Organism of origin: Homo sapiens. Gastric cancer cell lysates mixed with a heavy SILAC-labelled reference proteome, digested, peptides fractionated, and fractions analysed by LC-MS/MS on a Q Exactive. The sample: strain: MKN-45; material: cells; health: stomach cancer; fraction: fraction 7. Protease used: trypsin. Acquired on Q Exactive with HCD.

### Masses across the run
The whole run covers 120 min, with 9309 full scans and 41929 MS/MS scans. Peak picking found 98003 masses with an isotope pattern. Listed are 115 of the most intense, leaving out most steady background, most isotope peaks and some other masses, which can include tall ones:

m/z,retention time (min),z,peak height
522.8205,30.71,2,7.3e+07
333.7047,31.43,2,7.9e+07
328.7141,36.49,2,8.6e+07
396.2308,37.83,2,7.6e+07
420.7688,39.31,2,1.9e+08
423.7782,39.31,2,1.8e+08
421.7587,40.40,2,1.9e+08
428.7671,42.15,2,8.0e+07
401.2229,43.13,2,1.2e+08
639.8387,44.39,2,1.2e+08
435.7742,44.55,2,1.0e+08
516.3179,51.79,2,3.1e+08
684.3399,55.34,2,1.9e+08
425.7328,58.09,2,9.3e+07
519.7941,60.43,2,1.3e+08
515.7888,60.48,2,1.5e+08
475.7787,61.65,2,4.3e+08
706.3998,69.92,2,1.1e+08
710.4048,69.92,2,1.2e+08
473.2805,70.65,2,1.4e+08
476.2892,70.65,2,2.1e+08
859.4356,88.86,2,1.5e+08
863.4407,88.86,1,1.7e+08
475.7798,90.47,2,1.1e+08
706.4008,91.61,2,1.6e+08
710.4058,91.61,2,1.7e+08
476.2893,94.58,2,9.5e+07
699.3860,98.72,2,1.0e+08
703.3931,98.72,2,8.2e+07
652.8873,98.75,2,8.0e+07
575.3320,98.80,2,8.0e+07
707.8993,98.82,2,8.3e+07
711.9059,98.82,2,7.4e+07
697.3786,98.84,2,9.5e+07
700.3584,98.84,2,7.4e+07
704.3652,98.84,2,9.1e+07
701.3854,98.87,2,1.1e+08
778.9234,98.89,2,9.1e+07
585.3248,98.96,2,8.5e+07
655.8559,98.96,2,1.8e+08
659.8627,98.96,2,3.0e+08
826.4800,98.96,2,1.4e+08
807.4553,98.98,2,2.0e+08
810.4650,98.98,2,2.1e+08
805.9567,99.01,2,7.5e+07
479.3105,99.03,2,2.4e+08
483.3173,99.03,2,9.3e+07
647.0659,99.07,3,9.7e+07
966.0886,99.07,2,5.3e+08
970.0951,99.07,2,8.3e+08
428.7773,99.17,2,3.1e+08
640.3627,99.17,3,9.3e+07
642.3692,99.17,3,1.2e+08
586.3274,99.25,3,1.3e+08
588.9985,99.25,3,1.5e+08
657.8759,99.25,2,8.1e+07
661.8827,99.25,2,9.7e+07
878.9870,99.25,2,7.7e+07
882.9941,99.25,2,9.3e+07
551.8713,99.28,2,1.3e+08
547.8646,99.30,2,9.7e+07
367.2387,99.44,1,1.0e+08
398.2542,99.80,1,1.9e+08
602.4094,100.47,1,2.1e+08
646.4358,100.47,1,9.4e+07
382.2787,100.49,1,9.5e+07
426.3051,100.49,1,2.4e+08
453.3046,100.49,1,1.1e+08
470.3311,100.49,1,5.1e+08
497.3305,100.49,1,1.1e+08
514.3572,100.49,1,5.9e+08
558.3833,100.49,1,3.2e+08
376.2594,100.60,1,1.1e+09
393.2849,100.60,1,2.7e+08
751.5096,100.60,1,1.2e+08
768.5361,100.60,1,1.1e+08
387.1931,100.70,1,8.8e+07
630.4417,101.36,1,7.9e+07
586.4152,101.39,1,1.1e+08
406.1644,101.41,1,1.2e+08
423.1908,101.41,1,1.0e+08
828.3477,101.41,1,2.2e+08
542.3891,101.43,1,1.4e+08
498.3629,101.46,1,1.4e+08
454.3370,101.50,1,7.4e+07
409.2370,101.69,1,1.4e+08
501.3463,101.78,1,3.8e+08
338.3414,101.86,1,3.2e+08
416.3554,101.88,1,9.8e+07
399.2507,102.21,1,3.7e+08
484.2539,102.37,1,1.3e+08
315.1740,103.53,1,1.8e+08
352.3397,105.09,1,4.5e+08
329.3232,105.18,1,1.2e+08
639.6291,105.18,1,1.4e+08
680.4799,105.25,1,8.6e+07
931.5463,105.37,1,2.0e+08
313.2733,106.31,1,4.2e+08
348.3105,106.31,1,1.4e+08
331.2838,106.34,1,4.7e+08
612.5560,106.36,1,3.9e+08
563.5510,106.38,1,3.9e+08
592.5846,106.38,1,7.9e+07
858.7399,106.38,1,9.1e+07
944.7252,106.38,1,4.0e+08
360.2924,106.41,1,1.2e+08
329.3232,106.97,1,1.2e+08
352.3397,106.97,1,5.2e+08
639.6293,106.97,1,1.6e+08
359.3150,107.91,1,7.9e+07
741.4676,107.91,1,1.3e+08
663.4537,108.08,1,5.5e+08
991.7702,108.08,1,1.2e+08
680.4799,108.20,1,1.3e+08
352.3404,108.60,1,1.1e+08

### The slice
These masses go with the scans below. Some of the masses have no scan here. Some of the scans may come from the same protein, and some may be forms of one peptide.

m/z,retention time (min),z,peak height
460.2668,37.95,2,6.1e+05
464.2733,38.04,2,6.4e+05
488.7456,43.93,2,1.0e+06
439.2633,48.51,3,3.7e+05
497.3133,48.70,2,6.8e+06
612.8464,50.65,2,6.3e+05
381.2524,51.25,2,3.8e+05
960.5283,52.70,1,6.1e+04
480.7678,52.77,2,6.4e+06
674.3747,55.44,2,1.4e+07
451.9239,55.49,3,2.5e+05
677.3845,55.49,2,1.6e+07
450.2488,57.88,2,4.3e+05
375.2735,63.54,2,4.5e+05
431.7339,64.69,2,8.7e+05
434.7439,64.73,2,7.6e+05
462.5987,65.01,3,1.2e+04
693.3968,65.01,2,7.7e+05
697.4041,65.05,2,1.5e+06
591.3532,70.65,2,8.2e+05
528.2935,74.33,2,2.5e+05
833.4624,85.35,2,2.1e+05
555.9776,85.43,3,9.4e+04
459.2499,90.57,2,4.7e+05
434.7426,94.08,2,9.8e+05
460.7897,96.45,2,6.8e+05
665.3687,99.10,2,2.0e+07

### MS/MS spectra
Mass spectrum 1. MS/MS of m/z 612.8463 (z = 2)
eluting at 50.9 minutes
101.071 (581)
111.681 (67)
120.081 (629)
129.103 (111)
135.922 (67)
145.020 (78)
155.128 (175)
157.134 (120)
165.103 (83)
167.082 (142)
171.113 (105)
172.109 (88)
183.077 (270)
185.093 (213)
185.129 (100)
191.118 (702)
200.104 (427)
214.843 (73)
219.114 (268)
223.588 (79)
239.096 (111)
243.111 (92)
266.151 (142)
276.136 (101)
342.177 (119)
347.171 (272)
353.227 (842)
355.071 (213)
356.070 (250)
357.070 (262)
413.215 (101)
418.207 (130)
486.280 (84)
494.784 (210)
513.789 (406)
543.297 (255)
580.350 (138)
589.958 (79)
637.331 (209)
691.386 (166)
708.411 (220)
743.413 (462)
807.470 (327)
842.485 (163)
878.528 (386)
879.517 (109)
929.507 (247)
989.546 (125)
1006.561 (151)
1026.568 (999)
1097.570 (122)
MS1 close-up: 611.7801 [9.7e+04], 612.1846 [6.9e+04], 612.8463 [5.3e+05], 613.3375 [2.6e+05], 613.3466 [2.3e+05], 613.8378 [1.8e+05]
Match: AFQAVQNLPTK(+8)
ID confidence: secure
Other contenders: none in contention
Source protein: Rho GTPase-activating protein 18 (ARHGAP18, Q8N392)
Annotation: 155.128 is y1, 353.227 is y3, 580.350 is y5, 708.411 is y6, 807.470 is y7, 878.528 is y8, 1006.561 is y9, 219.114 is b2, 347.171 is b3, 418.207 is b4, 691.386 is y6-NH3, 989.546 is y9-NH3, 494.784 is y9-H2O 2+, 191.118 is a2, 342.177 is VQN internal, 413.215 is AVQN internal, 101.071 is imm(Q), 120.081 is imm(F)

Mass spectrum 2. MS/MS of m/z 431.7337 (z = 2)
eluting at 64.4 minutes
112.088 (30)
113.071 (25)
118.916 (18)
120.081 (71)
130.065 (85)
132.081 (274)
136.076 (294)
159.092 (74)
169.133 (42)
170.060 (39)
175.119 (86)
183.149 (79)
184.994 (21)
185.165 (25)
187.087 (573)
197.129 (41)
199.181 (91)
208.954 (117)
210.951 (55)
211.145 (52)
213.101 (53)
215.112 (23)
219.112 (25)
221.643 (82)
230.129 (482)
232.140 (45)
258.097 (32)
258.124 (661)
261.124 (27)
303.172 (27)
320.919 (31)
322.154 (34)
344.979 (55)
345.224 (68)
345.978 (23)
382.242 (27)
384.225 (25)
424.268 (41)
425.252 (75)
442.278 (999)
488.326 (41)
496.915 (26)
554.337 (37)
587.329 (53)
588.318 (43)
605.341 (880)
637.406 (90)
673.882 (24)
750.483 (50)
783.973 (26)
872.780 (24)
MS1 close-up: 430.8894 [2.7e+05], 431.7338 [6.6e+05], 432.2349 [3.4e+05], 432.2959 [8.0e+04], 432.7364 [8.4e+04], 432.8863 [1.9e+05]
Match: AWYPLGR
ID confidence: secure
Other contenders: none in contention
Source protein: Dolichyl-diphosphooligosaccharide--protein glycosyltransferase subunit STT3A (STT3A, P46977) (or a close relative)
Annotation: 175.119 is y1, 232.140 is y2, 345.224 is y3, 442.278 is y4, 221.643 is y4 2+, 605.341 is y5, 303.172 is y5 2+, 258.124 is b2, 215.112 is y2-NH3, 424.268 is y4-H2O, 425.252 is y4-NH3, 588.318 is y5-NH3, 230.129 is a2, 183.149 is PL-CO internal, 211.145 is PL internal, 261.124 is YP internal, 112.088 is imm(R-NH3), 136.076 is imm(Y), 159.092 is imm(W)

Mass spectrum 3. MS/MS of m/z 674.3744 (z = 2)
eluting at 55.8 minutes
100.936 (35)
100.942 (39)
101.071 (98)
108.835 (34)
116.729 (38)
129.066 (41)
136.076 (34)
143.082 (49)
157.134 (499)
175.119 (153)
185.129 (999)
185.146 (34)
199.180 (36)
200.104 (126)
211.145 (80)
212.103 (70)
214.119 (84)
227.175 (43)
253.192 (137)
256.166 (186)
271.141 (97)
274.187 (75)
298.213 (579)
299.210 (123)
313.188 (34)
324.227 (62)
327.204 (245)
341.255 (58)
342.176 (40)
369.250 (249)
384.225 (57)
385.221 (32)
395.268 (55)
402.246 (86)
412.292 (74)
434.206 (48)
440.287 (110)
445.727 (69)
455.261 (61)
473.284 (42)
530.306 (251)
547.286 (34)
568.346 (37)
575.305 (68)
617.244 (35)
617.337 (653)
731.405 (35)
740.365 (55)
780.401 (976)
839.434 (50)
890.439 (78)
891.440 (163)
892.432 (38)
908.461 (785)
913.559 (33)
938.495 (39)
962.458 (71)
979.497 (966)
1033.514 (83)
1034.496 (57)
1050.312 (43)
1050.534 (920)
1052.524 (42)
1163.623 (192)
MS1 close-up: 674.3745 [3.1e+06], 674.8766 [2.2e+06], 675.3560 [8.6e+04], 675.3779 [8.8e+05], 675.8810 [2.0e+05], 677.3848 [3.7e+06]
Match: ALIAAQYSGAQVR
ID confidence: secure
Other contenders: none in contention
Source protein: Elongation factor 1-gamma (EEF1G, P26641)
Annotation: 175.119 is y1, 274.187 is y2, 402.246 is y3, 473.284 is y4, 530.306 is y5, 617.337 is y6, 780.401 is y7, 908.461 is y8, 979.497 is y9, 1050.534 is y10, 1163.623 is y11, 185.129 is b2, 298.213 is b3, 369.250 is b4, 440.287 is b5, 568.346 is b6, 731.405 is b7, 385.221 is y3-NH3, 891.440 is y8-NH3, 445.727 is y8-H2O 2+, 1033.514 is y10-NH3, 157.134 is a2, 341.255 is a4, 412.292 is a5, 129.066 is GA internal, 143.082 is AA internal, 199.180 is LI-CO internal, 200.104 is AQ internal, 227.175 is LI internal, 256.166 is IAA internal, 271.141 is AAQ internal, 384.225 is IAAQ internal, 434.206 is AAQY internal, 101.071 is imm(Q), 136.076 is imm(Y)

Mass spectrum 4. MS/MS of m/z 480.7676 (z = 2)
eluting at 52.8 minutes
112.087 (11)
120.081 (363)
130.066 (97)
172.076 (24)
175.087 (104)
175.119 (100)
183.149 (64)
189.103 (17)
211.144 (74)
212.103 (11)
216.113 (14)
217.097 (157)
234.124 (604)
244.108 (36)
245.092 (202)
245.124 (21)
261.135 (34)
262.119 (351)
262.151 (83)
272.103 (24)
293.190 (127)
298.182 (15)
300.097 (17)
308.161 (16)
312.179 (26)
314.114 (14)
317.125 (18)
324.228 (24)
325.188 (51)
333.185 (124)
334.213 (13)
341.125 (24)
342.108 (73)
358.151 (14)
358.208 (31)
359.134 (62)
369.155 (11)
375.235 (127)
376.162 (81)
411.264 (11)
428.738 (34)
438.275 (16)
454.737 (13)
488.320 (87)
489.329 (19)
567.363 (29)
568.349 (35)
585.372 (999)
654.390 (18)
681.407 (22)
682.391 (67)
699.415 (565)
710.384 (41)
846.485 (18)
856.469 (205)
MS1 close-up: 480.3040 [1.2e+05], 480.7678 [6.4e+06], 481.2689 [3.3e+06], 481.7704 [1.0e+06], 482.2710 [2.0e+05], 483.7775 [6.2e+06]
Match: NFNPIISR
ID confidence: secure
Other contenders: none in contention
Source protein: NAD(P)H dehydrogenase [quinone] 1 (NQO1, P15559)
Annotation: 175.119 is y1, 262.151 is y2, 375.235 is y3, 488.320 is y4, 585.372 is y5, 293.190 is y5 2+, 699.415 is y6, 846.485 is y7, 262.119 is b2, 376.162 is b3, 245.124 is y2-NH3, 358.208 is y3-NH3, 567.363 is y5-H2O, 568.349 is y5-NH3, 681.407 is y6-H2O, 682.391 is y6-NH3, 244.108 is b2-H2O, 245.092 is b2-NH3, 358.151 is b3-H2O, 359.134 is b3-NH3, 234.124 is a2, 183.149 is PI-CO internal, 211.144 is PI internal, 212.103 is NP internal, 324.228 is PII internal, 325.188 is NPI internal, 411.264 is PIIS internal, 438.275 is NPII internal, 112.087 is imm(R-NH3), 120.081 is imm(F)

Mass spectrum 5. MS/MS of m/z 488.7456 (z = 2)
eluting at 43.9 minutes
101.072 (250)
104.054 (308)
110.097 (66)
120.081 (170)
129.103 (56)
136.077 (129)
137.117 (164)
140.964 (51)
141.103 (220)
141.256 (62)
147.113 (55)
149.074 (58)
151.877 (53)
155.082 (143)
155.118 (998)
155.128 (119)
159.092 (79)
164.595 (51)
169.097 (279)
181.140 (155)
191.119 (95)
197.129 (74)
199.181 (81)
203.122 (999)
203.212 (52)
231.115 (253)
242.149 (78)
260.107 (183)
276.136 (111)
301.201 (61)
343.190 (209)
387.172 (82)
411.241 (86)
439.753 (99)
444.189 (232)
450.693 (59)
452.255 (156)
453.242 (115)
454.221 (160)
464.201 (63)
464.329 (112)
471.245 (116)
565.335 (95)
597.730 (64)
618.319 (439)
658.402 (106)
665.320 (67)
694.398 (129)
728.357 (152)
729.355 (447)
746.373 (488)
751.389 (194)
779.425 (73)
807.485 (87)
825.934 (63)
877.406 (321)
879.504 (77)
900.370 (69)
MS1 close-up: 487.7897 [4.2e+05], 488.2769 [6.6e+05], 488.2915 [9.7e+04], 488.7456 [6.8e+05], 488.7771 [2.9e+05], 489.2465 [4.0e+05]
Match: VMQFQGMK(+8)
ID confidence: secure
Other contenders: none in contention
Source protein: Legumain (LGMN, Q99538)
Annotation: 155.128 is y1, 343.190 is y3, 471.245 is y4, 618.319 is y5, 746.373 is y6, 877.406 is y7, 231.115 is b2, 137.117 is y1-H2O, 454.221 is y4-NH3, 729.355 is y6-NH3, 203.122 is a2, 260.107 is MQ internal, 276.136 is QF internal, 101.072 is imm(Q), 104.054 is imm(M), 120.081 is imm(F)

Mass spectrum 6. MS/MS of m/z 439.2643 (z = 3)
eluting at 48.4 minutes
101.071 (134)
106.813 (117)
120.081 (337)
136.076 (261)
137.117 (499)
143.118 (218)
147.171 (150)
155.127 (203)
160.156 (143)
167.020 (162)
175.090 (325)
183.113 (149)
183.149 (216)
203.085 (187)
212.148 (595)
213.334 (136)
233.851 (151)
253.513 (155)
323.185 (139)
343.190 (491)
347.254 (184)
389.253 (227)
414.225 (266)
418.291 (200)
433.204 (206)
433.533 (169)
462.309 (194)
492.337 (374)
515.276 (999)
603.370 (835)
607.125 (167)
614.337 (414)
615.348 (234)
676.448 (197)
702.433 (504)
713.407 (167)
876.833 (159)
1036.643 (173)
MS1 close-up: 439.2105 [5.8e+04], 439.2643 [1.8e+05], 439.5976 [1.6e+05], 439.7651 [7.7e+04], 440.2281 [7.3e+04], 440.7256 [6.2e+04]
Match: K(+8)PIAGQVVTAMGK(+8)
ID confidence: secure
Other contenders: none in contention
Source protein: Paxillin (PXN, P49023)
Annotation: 155.127 is y1, 212.148 is y2, 343.190 is y3, 414.225 is y4, 515.276 is y5, 614.337 is y6, 713.407 is y7, 347.254 is b3, 418.291 is b4, 603.370 is b6, 702.433 is b7, 137.117 is y1-H2O, 175.090 is AM-CO internal, 203.085 is AM internal, 101.071 is imm(Q)

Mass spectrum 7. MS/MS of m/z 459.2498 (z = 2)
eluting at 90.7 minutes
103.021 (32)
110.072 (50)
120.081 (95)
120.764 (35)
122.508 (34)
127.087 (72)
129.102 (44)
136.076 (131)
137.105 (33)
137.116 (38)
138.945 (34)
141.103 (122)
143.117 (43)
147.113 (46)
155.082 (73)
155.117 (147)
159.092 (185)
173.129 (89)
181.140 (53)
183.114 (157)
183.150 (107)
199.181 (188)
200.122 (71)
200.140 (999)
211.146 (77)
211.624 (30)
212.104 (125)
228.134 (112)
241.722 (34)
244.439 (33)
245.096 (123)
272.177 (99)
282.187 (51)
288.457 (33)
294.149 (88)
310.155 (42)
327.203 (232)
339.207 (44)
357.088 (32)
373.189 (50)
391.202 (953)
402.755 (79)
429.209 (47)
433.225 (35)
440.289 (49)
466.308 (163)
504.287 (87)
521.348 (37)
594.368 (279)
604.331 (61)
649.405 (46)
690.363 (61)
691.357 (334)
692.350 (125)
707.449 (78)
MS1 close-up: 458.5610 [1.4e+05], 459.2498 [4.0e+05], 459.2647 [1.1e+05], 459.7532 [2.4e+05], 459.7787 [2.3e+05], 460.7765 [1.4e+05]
Match: NIWIPM(ox)K
ID confidence: secure
Other contenders: none in contention
Source protein: ATP synthase F(0) complex subunit j, mitochondrial (ATP5MJ, P56378)
Annotation: 147.113 is y1, 294.149 is y2, 391.202 is y3, 504.287 is y4, 690.363 is y5, 228.134 is b2, 129.102 is y1-H2O, 327.203 is y3-CH4SO, 373.189 is y3-H2O, 440.289 is y4-CH4SO, 200.140 is a2, 159.092 is imm(W)

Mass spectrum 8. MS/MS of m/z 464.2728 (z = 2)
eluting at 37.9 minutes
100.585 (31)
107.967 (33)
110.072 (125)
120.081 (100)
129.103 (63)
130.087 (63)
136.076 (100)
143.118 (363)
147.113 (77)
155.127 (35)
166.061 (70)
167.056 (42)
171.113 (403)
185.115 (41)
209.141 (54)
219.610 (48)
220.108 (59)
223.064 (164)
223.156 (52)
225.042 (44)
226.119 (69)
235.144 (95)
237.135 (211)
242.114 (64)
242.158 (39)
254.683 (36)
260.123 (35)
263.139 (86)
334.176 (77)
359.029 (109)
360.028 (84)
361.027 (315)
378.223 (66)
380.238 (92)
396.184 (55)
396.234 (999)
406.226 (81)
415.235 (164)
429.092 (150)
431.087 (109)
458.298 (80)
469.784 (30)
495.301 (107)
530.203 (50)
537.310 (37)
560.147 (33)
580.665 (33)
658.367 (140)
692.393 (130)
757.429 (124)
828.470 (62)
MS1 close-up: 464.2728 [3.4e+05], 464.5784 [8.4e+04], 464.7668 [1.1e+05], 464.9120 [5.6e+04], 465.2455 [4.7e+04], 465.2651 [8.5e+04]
Match: VAVYVPGSK(+8)
ID confidence: secure
Other contenders: none in contention
Source protein: Eukaryotic translation initiation factor 2A (EIF2A, Q9BY44)
Annotation: 155.127 is y1, 242.158 is y2, 396.234 is y4, 495.301 is y5, 658.367 is y6, 757.429 is y7, 828.470 is y8, 171.113 is b2, 378.223 is y4-H2O, 406.226 is y8-NH3 2+, 415.235 is b4-H2O, 143.118 is a2, 235.144 is VY-CO internal, 242.114 is PGS internal, 263.139 is VY internal, 334.176 is AVY internal, 136.076 is imm(Y)

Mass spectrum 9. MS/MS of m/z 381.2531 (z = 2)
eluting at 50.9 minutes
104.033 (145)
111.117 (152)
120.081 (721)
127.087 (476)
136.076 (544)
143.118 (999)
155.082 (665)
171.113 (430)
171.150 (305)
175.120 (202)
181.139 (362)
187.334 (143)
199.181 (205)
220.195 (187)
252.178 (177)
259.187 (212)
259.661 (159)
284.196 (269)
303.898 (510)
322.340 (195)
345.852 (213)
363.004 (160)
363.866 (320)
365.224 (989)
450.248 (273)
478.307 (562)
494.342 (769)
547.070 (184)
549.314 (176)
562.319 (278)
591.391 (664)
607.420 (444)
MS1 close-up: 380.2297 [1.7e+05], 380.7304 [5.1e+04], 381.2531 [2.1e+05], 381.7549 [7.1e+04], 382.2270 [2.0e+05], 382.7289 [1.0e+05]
Match: GLLLPSR(+6)
ID confidence: secure
Other contenders: none in contention
Source protein: Tubulin-specific chaperone D (TBCD, Q9BTW9)
Annotation: 181.139 is y1, 365.224 is y3, 478.307 is y4, 591.391 is y5, 171.113 is b2, 284.196 is b3, 143.118 is a2

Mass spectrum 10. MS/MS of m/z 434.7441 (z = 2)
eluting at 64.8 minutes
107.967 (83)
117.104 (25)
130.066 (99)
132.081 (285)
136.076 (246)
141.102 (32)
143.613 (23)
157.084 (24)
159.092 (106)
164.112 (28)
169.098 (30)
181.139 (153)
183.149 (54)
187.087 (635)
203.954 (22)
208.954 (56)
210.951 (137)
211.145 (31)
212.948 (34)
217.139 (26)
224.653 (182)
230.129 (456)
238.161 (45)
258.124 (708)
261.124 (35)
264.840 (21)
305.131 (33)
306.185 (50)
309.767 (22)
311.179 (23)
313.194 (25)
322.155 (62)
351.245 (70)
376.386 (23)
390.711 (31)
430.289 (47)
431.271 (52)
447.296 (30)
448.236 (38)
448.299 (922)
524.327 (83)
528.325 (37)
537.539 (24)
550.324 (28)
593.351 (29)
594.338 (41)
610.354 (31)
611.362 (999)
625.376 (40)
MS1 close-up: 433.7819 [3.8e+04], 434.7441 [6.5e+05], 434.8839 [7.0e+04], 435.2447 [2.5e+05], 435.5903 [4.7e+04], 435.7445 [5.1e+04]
Compared with scan 2, the neutral mass is about 6.02 Da heavier. Recurring here: that scan's b2. Shifted by that mass, divided by the ion's charge: that scan's y1 to 181.139, y2 to 238.161, y3 to 351.245, y4 to 448.299, y4 2+ to 224.653.
Match: AWYPLGR(+6)
ID confidence: secure
Other contenders: none in contention
Source protein: Dolichyl-diphosphooligosaccharide--protein glycosyltransferase subunit STT3A (STT3A, P46977) (or a close relative)
Annotation: 181.139 is y1, 238.161 is y2, 351.245 is y3, 448.299 is y4, 224.653 is y4 2+, 611.362 is y5, 306.185 is y5 2+, 258.124 is b2, 164.112 is y1-NH3, 430.289 is y4-H2O, 431.271 is y4-NH3, 594.338 is y5-NH3, 390.711 is y6-NH3 2+, 230.129 is a2, 183.149 is PL-CO internal, 211.145 is PL internal, 261.124 is YP internal, 136.076 is imm(Y), 159.092 is imm(W)

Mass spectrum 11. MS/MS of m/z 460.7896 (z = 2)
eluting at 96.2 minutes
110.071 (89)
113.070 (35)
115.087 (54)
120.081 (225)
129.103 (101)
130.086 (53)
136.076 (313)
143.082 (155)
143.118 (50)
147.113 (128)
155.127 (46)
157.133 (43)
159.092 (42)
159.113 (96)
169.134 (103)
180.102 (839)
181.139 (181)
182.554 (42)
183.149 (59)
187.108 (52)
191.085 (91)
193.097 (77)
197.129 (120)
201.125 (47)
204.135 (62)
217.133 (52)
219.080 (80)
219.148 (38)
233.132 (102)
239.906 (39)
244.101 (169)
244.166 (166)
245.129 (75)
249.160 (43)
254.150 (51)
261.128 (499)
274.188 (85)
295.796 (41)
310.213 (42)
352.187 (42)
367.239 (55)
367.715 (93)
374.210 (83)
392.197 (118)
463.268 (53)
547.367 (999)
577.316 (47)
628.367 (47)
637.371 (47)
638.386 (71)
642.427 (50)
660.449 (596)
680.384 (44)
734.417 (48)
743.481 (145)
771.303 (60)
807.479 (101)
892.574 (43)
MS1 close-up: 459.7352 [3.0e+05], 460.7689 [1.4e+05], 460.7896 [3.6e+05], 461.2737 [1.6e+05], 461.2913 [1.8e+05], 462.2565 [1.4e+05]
Match: IM(ox)LPGVLR(+6)
ID confidence: probable
Other contenders: none in contention
Source protein: H/ACA ribonucleoprotein complex subunit DKC1 (DKC1, O60832)
Annotation: 181.139 is y1, 547.367 is y5, 274.188 is y5 2+, 660.449 is y6, 807.479 is y7, 261.128 is b2, 374.210 is b3, 197.129 is b2-CH4SO, 310.213 is b3-CH4SO, 233.132 is a2, 254.150 is PGV internal

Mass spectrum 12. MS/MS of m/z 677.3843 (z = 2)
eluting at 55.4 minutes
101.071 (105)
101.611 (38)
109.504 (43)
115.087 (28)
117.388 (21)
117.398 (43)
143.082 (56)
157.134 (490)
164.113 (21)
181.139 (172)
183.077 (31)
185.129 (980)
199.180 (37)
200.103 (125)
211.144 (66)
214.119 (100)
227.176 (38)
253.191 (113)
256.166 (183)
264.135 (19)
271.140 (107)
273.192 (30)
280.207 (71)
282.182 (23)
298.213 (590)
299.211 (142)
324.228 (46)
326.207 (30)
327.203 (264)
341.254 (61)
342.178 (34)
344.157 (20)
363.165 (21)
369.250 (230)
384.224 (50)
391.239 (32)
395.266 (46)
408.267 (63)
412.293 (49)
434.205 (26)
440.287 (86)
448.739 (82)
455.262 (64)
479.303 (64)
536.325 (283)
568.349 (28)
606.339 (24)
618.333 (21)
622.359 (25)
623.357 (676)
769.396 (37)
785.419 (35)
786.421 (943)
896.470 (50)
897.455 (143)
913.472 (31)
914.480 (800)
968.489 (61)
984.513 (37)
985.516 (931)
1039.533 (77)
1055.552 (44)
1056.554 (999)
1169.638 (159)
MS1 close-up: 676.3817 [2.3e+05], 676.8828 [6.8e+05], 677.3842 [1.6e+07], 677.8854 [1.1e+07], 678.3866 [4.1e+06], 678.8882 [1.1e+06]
Against scan 3, the neutral mass is about 6.02 Da heavier. The peaks in common include that scan's b2, b3, b4, b5 and b6. Moved by the same mass: that scan's y1 to 181.139, y2 to 280.207, y3 to 408.267, y4 to 479.303, y5 to 536.325.
Match: ALIAAQYSGAQVR(+6)
ID confidence: secure
Other contenders: none in contention
Source protein: Elongation factor 1-gamma (EEF1G, P26641)
Annotation: 181.139 is y1, 280.207 is y2, 408.267 is y3, 479.303 is y4, 536.325 is y5, 623.357 is y6, 786.421 is y7, 914.480 is y8, 985.516 is y9, 1056.554 is y10, 1169.638 is y11, 185.129 is b2, 298.213 is b3, 369.250 is b4, 440.287 is b5, 568.349 is b6, 164.113 is y1-NH3, 391.239 is y3-NH3, 769.396 is y7-NH3, 896.470 is y8-H2O, 897.455 is y8-NH3, 448.739 is y8-H2O 2+, 968.489 is y9-NH3, 1039.533 is y10-NH3, 157.134 is a2, 341.254 is a4, 412.293 is a5, 115.087 is AA-CO internal, 143.082 is AA internal, 199.180 is LI-CO internal, 200.103 is AQ internal, 227.176 is LI internal, 256.166 is IAA internal, 271.140 is AAQ internal, 344.157 is SGAQ internal, 363.165 is AQY internal, 384.224 is IAAQ internal, 434.205 is AAQY internal, 101.071 is imm(Q)

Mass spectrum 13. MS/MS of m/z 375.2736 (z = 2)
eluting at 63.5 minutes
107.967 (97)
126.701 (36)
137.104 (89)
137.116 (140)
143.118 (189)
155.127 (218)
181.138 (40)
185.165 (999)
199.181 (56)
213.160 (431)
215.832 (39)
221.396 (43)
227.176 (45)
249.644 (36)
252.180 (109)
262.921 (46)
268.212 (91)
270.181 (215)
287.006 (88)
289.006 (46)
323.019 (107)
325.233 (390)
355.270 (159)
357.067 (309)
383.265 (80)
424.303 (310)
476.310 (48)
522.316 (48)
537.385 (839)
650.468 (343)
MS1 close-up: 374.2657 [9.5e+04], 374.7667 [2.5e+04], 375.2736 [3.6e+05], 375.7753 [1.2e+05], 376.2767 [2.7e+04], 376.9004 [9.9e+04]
Match: VLLVGLK(+8)
ID confidence: secure
Other contenders: none in contention
Source protein: SUMO-activating enzyme subunit 1 (SAE1, Q9UBE0)
Annotation: 155.127 is y1, 268.212 is y2, 325.233 is y3, 424.303 is y4, 537.385 is y5, 650.468 is y6, 213.160 is b2, 137.116 is y1-H2O, 185.165 is a2, 199.181 is LL-CO internal, 227.176 is LL internal, 270.181 is LVG internal, 383.265 is LLVG internal

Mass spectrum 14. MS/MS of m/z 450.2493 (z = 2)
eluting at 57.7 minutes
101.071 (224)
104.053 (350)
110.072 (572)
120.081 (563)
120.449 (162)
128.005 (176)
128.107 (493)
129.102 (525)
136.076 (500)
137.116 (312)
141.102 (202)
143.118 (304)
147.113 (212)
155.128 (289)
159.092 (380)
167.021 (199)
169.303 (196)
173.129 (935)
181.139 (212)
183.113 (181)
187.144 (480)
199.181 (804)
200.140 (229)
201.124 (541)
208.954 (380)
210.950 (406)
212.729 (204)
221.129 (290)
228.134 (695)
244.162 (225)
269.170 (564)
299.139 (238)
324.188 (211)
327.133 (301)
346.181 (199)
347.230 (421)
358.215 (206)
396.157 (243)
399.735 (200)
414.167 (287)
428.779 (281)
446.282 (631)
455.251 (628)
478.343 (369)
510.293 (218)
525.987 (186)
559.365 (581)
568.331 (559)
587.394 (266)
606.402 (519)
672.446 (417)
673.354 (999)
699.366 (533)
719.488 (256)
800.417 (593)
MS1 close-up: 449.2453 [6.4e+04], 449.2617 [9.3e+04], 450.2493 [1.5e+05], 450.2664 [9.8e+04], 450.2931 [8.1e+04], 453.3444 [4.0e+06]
Match: VTMLWNK(+8)
ID confidence: secure
Other contenders: none in contention
Source protein: Eukaryotic translation initiation factor 2A (EIF2A, Q9BY44)
Annotation: 155.128 is y1, 269.170 is y2, 455.251 is y3, 568.331 is y4, 699.366 is y5, 800.417 is y6, 201.124 is b2, 137.116 is y1-H2O, 183.113 is b2-H2O, 173.129 is a2, 346.181 is TML internal, 104.053 is imm(M), 159.092 is imm(W)

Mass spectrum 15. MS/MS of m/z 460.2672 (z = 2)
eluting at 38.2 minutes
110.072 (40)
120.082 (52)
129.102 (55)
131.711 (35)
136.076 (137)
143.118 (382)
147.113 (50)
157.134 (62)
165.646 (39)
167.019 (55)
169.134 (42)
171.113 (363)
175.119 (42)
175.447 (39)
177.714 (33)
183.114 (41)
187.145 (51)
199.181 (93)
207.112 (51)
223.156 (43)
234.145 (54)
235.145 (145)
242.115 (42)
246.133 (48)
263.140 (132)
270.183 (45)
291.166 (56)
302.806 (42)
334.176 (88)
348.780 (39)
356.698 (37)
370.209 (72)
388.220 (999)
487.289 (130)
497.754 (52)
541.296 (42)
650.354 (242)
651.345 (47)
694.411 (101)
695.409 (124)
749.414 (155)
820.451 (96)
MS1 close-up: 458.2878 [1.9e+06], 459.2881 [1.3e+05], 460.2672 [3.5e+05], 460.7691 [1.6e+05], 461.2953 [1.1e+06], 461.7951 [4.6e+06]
Relative to scan 8, this peptide measures about 8.01 Da lighter. The peaks in common include scan 8's b2. Moved by the same mass: scan 8's y1 to 147.113, y2 to 234.145, y4 to 388.220, y5 to 487.289, y6 to 650.354.
Match: VAVYVPGSK
ID confidence: secure
Other contenders: none in contention
Source protein: Eukaryotic translation initiation factor 2A (EIF2A, Q9BY44)
Annotation: 147.113 is y1, 234.145 is y2, 291.166 is y3, 388.220 is y4, 487.289 is y5, 650.354 is y6, 749.414 is y7, 820.451 is y8, 171.113 is b2, 270.183 is b3, 129.102 is y1-H2O, 370.209 is y4-H2O, 235.145 is y5-H2O 2+, 143.118 is a2, 242.115 is PGS internal, 263.140 is VY internal, 334.176 is AVY internal, 136.076 is imm(Y)

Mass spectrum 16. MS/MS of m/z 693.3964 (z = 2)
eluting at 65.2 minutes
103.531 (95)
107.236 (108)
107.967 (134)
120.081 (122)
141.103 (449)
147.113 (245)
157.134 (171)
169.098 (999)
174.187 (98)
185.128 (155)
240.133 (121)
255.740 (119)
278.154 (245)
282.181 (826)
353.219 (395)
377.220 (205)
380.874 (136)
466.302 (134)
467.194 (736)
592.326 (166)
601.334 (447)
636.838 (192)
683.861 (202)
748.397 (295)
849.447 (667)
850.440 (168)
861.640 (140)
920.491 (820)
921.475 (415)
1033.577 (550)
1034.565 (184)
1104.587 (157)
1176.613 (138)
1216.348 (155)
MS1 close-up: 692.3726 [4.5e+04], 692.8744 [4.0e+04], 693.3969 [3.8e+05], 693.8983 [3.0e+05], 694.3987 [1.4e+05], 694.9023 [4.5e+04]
Match: LAPALATGNTVVMK
ID confidence: secure
Other contenders: none in contention
Source protein: Aldehyde dehydrogenase X, mitochondrial (ALDH1B1, P30837)
Annotation: 147.113 is y1, 278.154 is y2, 377.220 is y3, 748.397 is y7, 849.447 is y8, 920.491 is y9, 1033.577 is y10, 1104.587 is y11, 601.334 is y12 2+, 185.128 is b2, 282.181 is b3, 353.219 is b4, 466.302 is b5, 592.326 is y12-H2O 2+, 157.134 is a2, 141.103 is AP-CO internal, 169.098 is AP internal, 240.133 is APA internal

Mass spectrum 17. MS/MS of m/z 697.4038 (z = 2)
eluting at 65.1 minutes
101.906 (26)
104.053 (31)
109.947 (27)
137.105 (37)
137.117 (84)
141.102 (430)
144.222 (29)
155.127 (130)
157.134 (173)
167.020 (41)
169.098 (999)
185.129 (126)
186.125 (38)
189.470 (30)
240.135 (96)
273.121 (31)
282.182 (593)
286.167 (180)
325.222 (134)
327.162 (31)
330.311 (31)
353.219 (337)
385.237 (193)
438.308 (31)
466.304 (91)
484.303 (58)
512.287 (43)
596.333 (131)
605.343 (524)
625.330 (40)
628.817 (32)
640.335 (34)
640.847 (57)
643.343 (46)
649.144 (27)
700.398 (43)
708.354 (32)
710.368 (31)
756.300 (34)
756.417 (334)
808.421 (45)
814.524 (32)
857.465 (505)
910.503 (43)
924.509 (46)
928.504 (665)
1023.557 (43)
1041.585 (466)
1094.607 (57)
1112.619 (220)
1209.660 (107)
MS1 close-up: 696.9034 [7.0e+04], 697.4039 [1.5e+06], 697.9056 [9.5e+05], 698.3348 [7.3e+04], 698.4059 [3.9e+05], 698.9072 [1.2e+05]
Against scan 16, the neutral mass is about 8.01 Da heavier. Shared peaks include scan 16's b2, b3, b4 and b5. Moved by the same mass: that scan's y1 to 155.127, y2 to 286.167, y3 to 385.237, y7 to 756.417, y8 to 857.465.
Match: LAPALATGNTVVMK(+8)
ID confidence: secure
Other contenders: none in contention
Source protein: Aldehyde dehydrogenase X, mitochondrial (ALDH1B1, P30837)
Annotation: 155.127 is y1, 286.167 is y2, 385.237 is y3, 484.303 is y4, 756.417 is y7, 857.465 is y8, 928.504 is y9, 1041.585 is y10, 1112.619 is y11, 605.343 is y12 2+, 185.129 is b2, 282.182 is b3, 353.219 is b4, 466.304 is b5, 910.503 is b10, 137.117 is y1-H2O, 512.287 is y10-H2O 2+, 1094.607 is y11-H2O, 596.333 is y12-H2O 2+, 157.134 is a2, 325.222 is a4, 438.308 is a5, 141.102 is AP-CO internal, 169.098 is AP internal, 240.135 is APA internal, 273.121 is TGN internal, 104.053 is imm(M)

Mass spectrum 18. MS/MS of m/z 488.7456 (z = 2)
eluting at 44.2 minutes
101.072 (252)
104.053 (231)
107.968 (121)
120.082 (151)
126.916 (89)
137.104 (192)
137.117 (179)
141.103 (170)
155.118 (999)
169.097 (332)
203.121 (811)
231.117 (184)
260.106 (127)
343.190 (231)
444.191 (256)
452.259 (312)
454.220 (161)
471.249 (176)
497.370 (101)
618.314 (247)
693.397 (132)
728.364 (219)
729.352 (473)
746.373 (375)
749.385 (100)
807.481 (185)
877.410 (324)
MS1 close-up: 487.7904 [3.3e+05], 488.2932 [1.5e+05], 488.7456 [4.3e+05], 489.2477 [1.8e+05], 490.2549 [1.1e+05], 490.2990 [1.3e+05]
The same precursor as scan 5 and at about the same time. The peaks in common include scan 5's b2, y3, y4, y5, y6 and y7.
Match: VMQFQGMK(+8)
ID confidence: secure
Other contenders: none in contention
Source protein: Legumain (LGMN, Q99538)
Annotation: 343.190 is y3, 471.249 is y4, 618.314 is y5, 746.373 is y6, 877.410 is y7, 231.117 is b2, 137.117 is y1-H2O, 454.220 is y4-NH3, 729.352 is y6-NH3, 203.121 is a2, 260.106 is MQ internal, 101.072 is imm(Q), 104.053 is imm(M), 120.082 is imm(F)

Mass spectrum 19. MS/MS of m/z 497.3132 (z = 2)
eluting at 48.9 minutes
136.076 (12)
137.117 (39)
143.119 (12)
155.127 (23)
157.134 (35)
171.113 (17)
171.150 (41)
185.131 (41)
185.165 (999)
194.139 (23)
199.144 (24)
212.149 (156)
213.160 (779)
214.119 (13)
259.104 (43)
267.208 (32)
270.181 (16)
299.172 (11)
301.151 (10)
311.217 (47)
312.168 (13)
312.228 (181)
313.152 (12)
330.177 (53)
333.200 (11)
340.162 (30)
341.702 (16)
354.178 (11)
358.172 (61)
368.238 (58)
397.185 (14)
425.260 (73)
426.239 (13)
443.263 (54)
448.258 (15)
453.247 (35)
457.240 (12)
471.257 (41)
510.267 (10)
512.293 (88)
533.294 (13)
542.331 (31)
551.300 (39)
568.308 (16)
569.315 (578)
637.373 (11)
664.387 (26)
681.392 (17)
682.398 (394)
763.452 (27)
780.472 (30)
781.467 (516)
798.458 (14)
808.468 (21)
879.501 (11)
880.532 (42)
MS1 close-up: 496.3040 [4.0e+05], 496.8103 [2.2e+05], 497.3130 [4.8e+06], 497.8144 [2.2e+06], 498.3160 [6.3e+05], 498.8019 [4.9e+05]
Match: LVVLGSGGVGK(+8)
ID confidence: secure
Other contenders: none in contention
Source protein: Ras-related protein Rap-1A (RAP1A, P62834) (or a close relative)
Annotation: 155.127 is y1, 212.149 is y2, 311.217 is y3, 368.238 is y4, 425.260 is y5, 512.293 is y6, 569.315 is y7, 682.398 is y8, 341.702 is y8 2+, 781.467 is y9, 880.532 is y10, 213.160 is b2, 312.228 is b3, 137.117 is y1-H2O, 194.139 is y2-H2O, 551.300 is y7-H2O, 664.387 is y8-H2O, 763.452 is y9-H2O, 185.165 is a2, 143.119 is LG-CO internal, 171.113 is LG internal, 171.150 is VV-CO internal, 199.144 is VV internal, 214.119 is GGV internal, 259.104 is GSGG internal, 270.181 is VLG internal, 301.151 is SGGV internal

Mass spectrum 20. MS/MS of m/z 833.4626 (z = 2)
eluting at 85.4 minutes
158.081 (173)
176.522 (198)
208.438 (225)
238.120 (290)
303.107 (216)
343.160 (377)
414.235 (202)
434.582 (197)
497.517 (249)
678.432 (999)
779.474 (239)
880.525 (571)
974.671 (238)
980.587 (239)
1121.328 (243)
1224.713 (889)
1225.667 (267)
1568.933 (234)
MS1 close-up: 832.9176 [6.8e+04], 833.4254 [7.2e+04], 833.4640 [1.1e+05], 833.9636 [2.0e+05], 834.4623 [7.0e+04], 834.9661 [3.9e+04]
Match: PTGSVGSTVTTPPPLVR
ID confidence: probable
Other contenders: none in contention
Source protein: Transcriptional repressor p66-alpha (GATAD2A, Q86YP4)
Annotation: 678.432 is y6, 779.474 is y7, 880.525 is y8, 1224.713 is y12, 343.160 is b4, 238.120 is b3-H2O

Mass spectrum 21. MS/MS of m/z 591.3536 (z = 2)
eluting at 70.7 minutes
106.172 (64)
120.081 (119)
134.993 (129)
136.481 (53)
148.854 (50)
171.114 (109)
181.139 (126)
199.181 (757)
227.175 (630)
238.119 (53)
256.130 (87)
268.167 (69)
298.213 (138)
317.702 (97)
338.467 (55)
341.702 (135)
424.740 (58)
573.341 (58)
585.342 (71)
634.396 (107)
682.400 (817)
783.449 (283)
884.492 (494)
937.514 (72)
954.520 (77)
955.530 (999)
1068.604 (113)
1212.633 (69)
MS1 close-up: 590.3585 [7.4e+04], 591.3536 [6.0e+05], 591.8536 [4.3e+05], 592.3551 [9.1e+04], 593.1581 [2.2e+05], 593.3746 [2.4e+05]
Match: ILATTPSAVFR(+6)
ID confidence: secure
Other contenders: none in contention
Source protein: Aladin (AAAS, Q9NRG9)
Annotation: 181.139 is y1, 585.342 is y5, 682.400 is y6, 341.702 is y6 2+, 783.449 is y7, 884.492 is y8, 955.530 is y9, 1068.604 is y10, 227.175 is b2, 298.213 is b3, 937.514 is y9-H2O, 199.181 is a2, 171.114 is AV internal, 238.119 is PSA-H2O internal, 256.130 is PSA internal, 120.081 is imm(F)

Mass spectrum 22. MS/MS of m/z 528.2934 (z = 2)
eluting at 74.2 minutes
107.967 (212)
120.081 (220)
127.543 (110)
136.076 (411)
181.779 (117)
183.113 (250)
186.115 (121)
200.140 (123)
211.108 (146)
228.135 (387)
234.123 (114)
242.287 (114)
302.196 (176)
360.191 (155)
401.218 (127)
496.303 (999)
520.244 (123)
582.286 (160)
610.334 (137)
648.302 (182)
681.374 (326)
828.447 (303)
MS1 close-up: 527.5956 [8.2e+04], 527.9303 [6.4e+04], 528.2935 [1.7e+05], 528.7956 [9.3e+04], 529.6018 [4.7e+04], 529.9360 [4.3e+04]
Match: LNFANPPFK(+8)
ID confidence: secure
Other contenders: none in contention
Source protein: Dual specificity mitogen-activated protein kinase kinase 4 (MAP2K4, P45985)
Annotation: 302.196 is y2, 496.303 is y4, 610.334 is y5, 681.374 is y6, 828.447 is y7, 228.135 is b2, 211.108 is b2-NH3, 200.140 is a2, 120.081 is imm(F)

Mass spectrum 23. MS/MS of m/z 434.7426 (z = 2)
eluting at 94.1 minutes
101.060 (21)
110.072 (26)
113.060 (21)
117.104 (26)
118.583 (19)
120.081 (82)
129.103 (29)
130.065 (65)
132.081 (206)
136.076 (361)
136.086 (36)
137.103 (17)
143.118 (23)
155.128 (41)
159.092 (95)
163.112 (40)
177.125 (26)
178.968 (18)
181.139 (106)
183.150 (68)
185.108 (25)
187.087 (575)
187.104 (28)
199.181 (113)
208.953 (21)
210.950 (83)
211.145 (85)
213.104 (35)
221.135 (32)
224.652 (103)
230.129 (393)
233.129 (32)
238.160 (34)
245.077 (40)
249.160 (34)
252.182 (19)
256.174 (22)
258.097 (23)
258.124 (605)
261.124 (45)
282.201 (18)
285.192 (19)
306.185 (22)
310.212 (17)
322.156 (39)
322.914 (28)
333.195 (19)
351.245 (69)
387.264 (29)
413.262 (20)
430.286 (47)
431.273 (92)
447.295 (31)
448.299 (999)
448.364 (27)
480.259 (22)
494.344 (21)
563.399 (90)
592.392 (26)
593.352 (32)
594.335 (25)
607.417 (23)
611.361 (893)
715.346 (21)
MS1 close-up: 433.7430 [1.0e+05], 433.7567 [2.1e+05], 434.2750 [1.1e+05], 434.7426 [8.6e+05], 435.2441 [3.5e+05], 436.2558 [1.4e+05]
The same precursor as scan 10, but 29 min later. Recurring here: scan 10's b2, y1, y2, y3, y4, y4 2+, y5 and y5 2+.
Match: AWYPLGR(+6)
ID confidence: secure
Other contenders: none in contention
Source protein: Dolichyl-diphosphooligosaccharide--protein glycosyltransferase subunit STT3A (STT3A, P46977) (or a close relative)
Annotation: 181.139 is y1, 238.160 is y2, 351.245 is y3, 448.299 is y4, 224.652 is y4 2+, 611.361 is y5, 306.185 is y5 2+, 258.124 is b2, 221.135 is y2-NH3, 430.286 is y4-H2O, 431.273 is y4-NH3, 594.335 is y5-NH3, 230.129 is a2, 183.150 is PL-CO internal, 211.145 is PL internal, 233.129 is YP-CO internal, 261.124 is YP internal, 136.076 is imm(Y), 159.092 is imm(W)

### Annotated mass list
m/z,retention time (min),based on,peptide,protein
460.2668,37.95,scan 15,VAVYVPGSK,EIF2A
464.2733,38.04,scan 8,VAVYVPGSK(+8),EIF2A
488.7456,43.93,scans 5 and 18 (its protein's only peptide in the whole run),VMQFQGMK(+8),LGMN (rests on one peptide)
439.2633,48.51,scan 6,K(+8)PIAGQVVTAMGK(+8),PXN
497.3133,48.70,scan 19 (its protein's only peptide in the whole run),LVVLGSGGVGK(+8),RAP1A (or a close relative) (rests on one peptide)
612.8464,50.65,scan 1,AFQAVQNLPTK(+8),ARHGAP18
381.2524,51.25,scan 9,GLLLPSR(+6),TBCD
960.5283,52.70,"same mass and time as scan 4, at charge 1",NFNPIISR,NQO1
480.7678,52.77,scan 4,NFNPIISR,NQO1
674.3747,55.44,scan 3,ALIAAQYSGAQVR,EEF1G
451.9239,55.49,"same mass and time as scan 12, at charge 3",ALIAAQYSGAQVR(+6),EEF1G
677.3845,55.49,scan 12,ALIAAQYSGAQVR(+6),EEF1G
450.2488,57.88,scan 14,VTMLWNK(+8),EIF2A
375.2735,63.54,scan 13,VLLVGLK(+8),SAE1
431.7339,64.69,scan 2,AWYPLGR,STT3A (or a close relative)
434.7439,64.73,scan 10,AWYPLGR(+6),STT3A (or a close relative)
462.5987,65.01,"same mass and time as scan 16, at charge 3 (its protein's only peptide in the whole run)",LAPALATGNTVVMK,ALDH1B1 (rests on one peptide)
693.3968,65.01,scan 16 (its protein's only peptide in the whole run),LAPALATGNTVVMK,ALDH1B1 (rests on one peptide)
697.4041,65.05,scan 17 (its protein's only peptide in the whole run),LAPALATGNTVVMK(+8),ALDH1B1 (rests on one peptide)
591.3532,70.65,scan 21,ILATTPSAVFR(+6),AAAS
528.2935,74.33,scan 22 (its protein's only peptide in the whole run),LNFANPPFK(+8),MAP2K4 (rests on one peptide)
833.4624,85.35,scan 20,PTGSVGSTVTTPPPLVR,GATAD2A
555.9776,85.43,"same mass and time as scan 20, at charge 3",PTGSVGSTVTTPPPLVR,GATAD2A
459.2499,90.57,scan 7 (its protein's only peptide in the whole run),NIWIPM(ox)K,ATP5MJ (rests on one peptide)
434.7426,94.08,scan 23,AWYPLGR(+6),STT3A (or a close relative)
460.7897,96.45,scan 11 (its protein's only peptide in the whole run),IM(ox)LPGVLR(+6),DKC1 (rests on one peptide)
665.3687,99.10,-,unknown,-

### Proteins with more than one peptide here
- Scans 8, 14 and 15: 2 peptides of Eukaryotic translation initiation factor 2A (EIF2A, Q9BY44). These scans cover residues 184-192 and 224-230 of its 585 residues.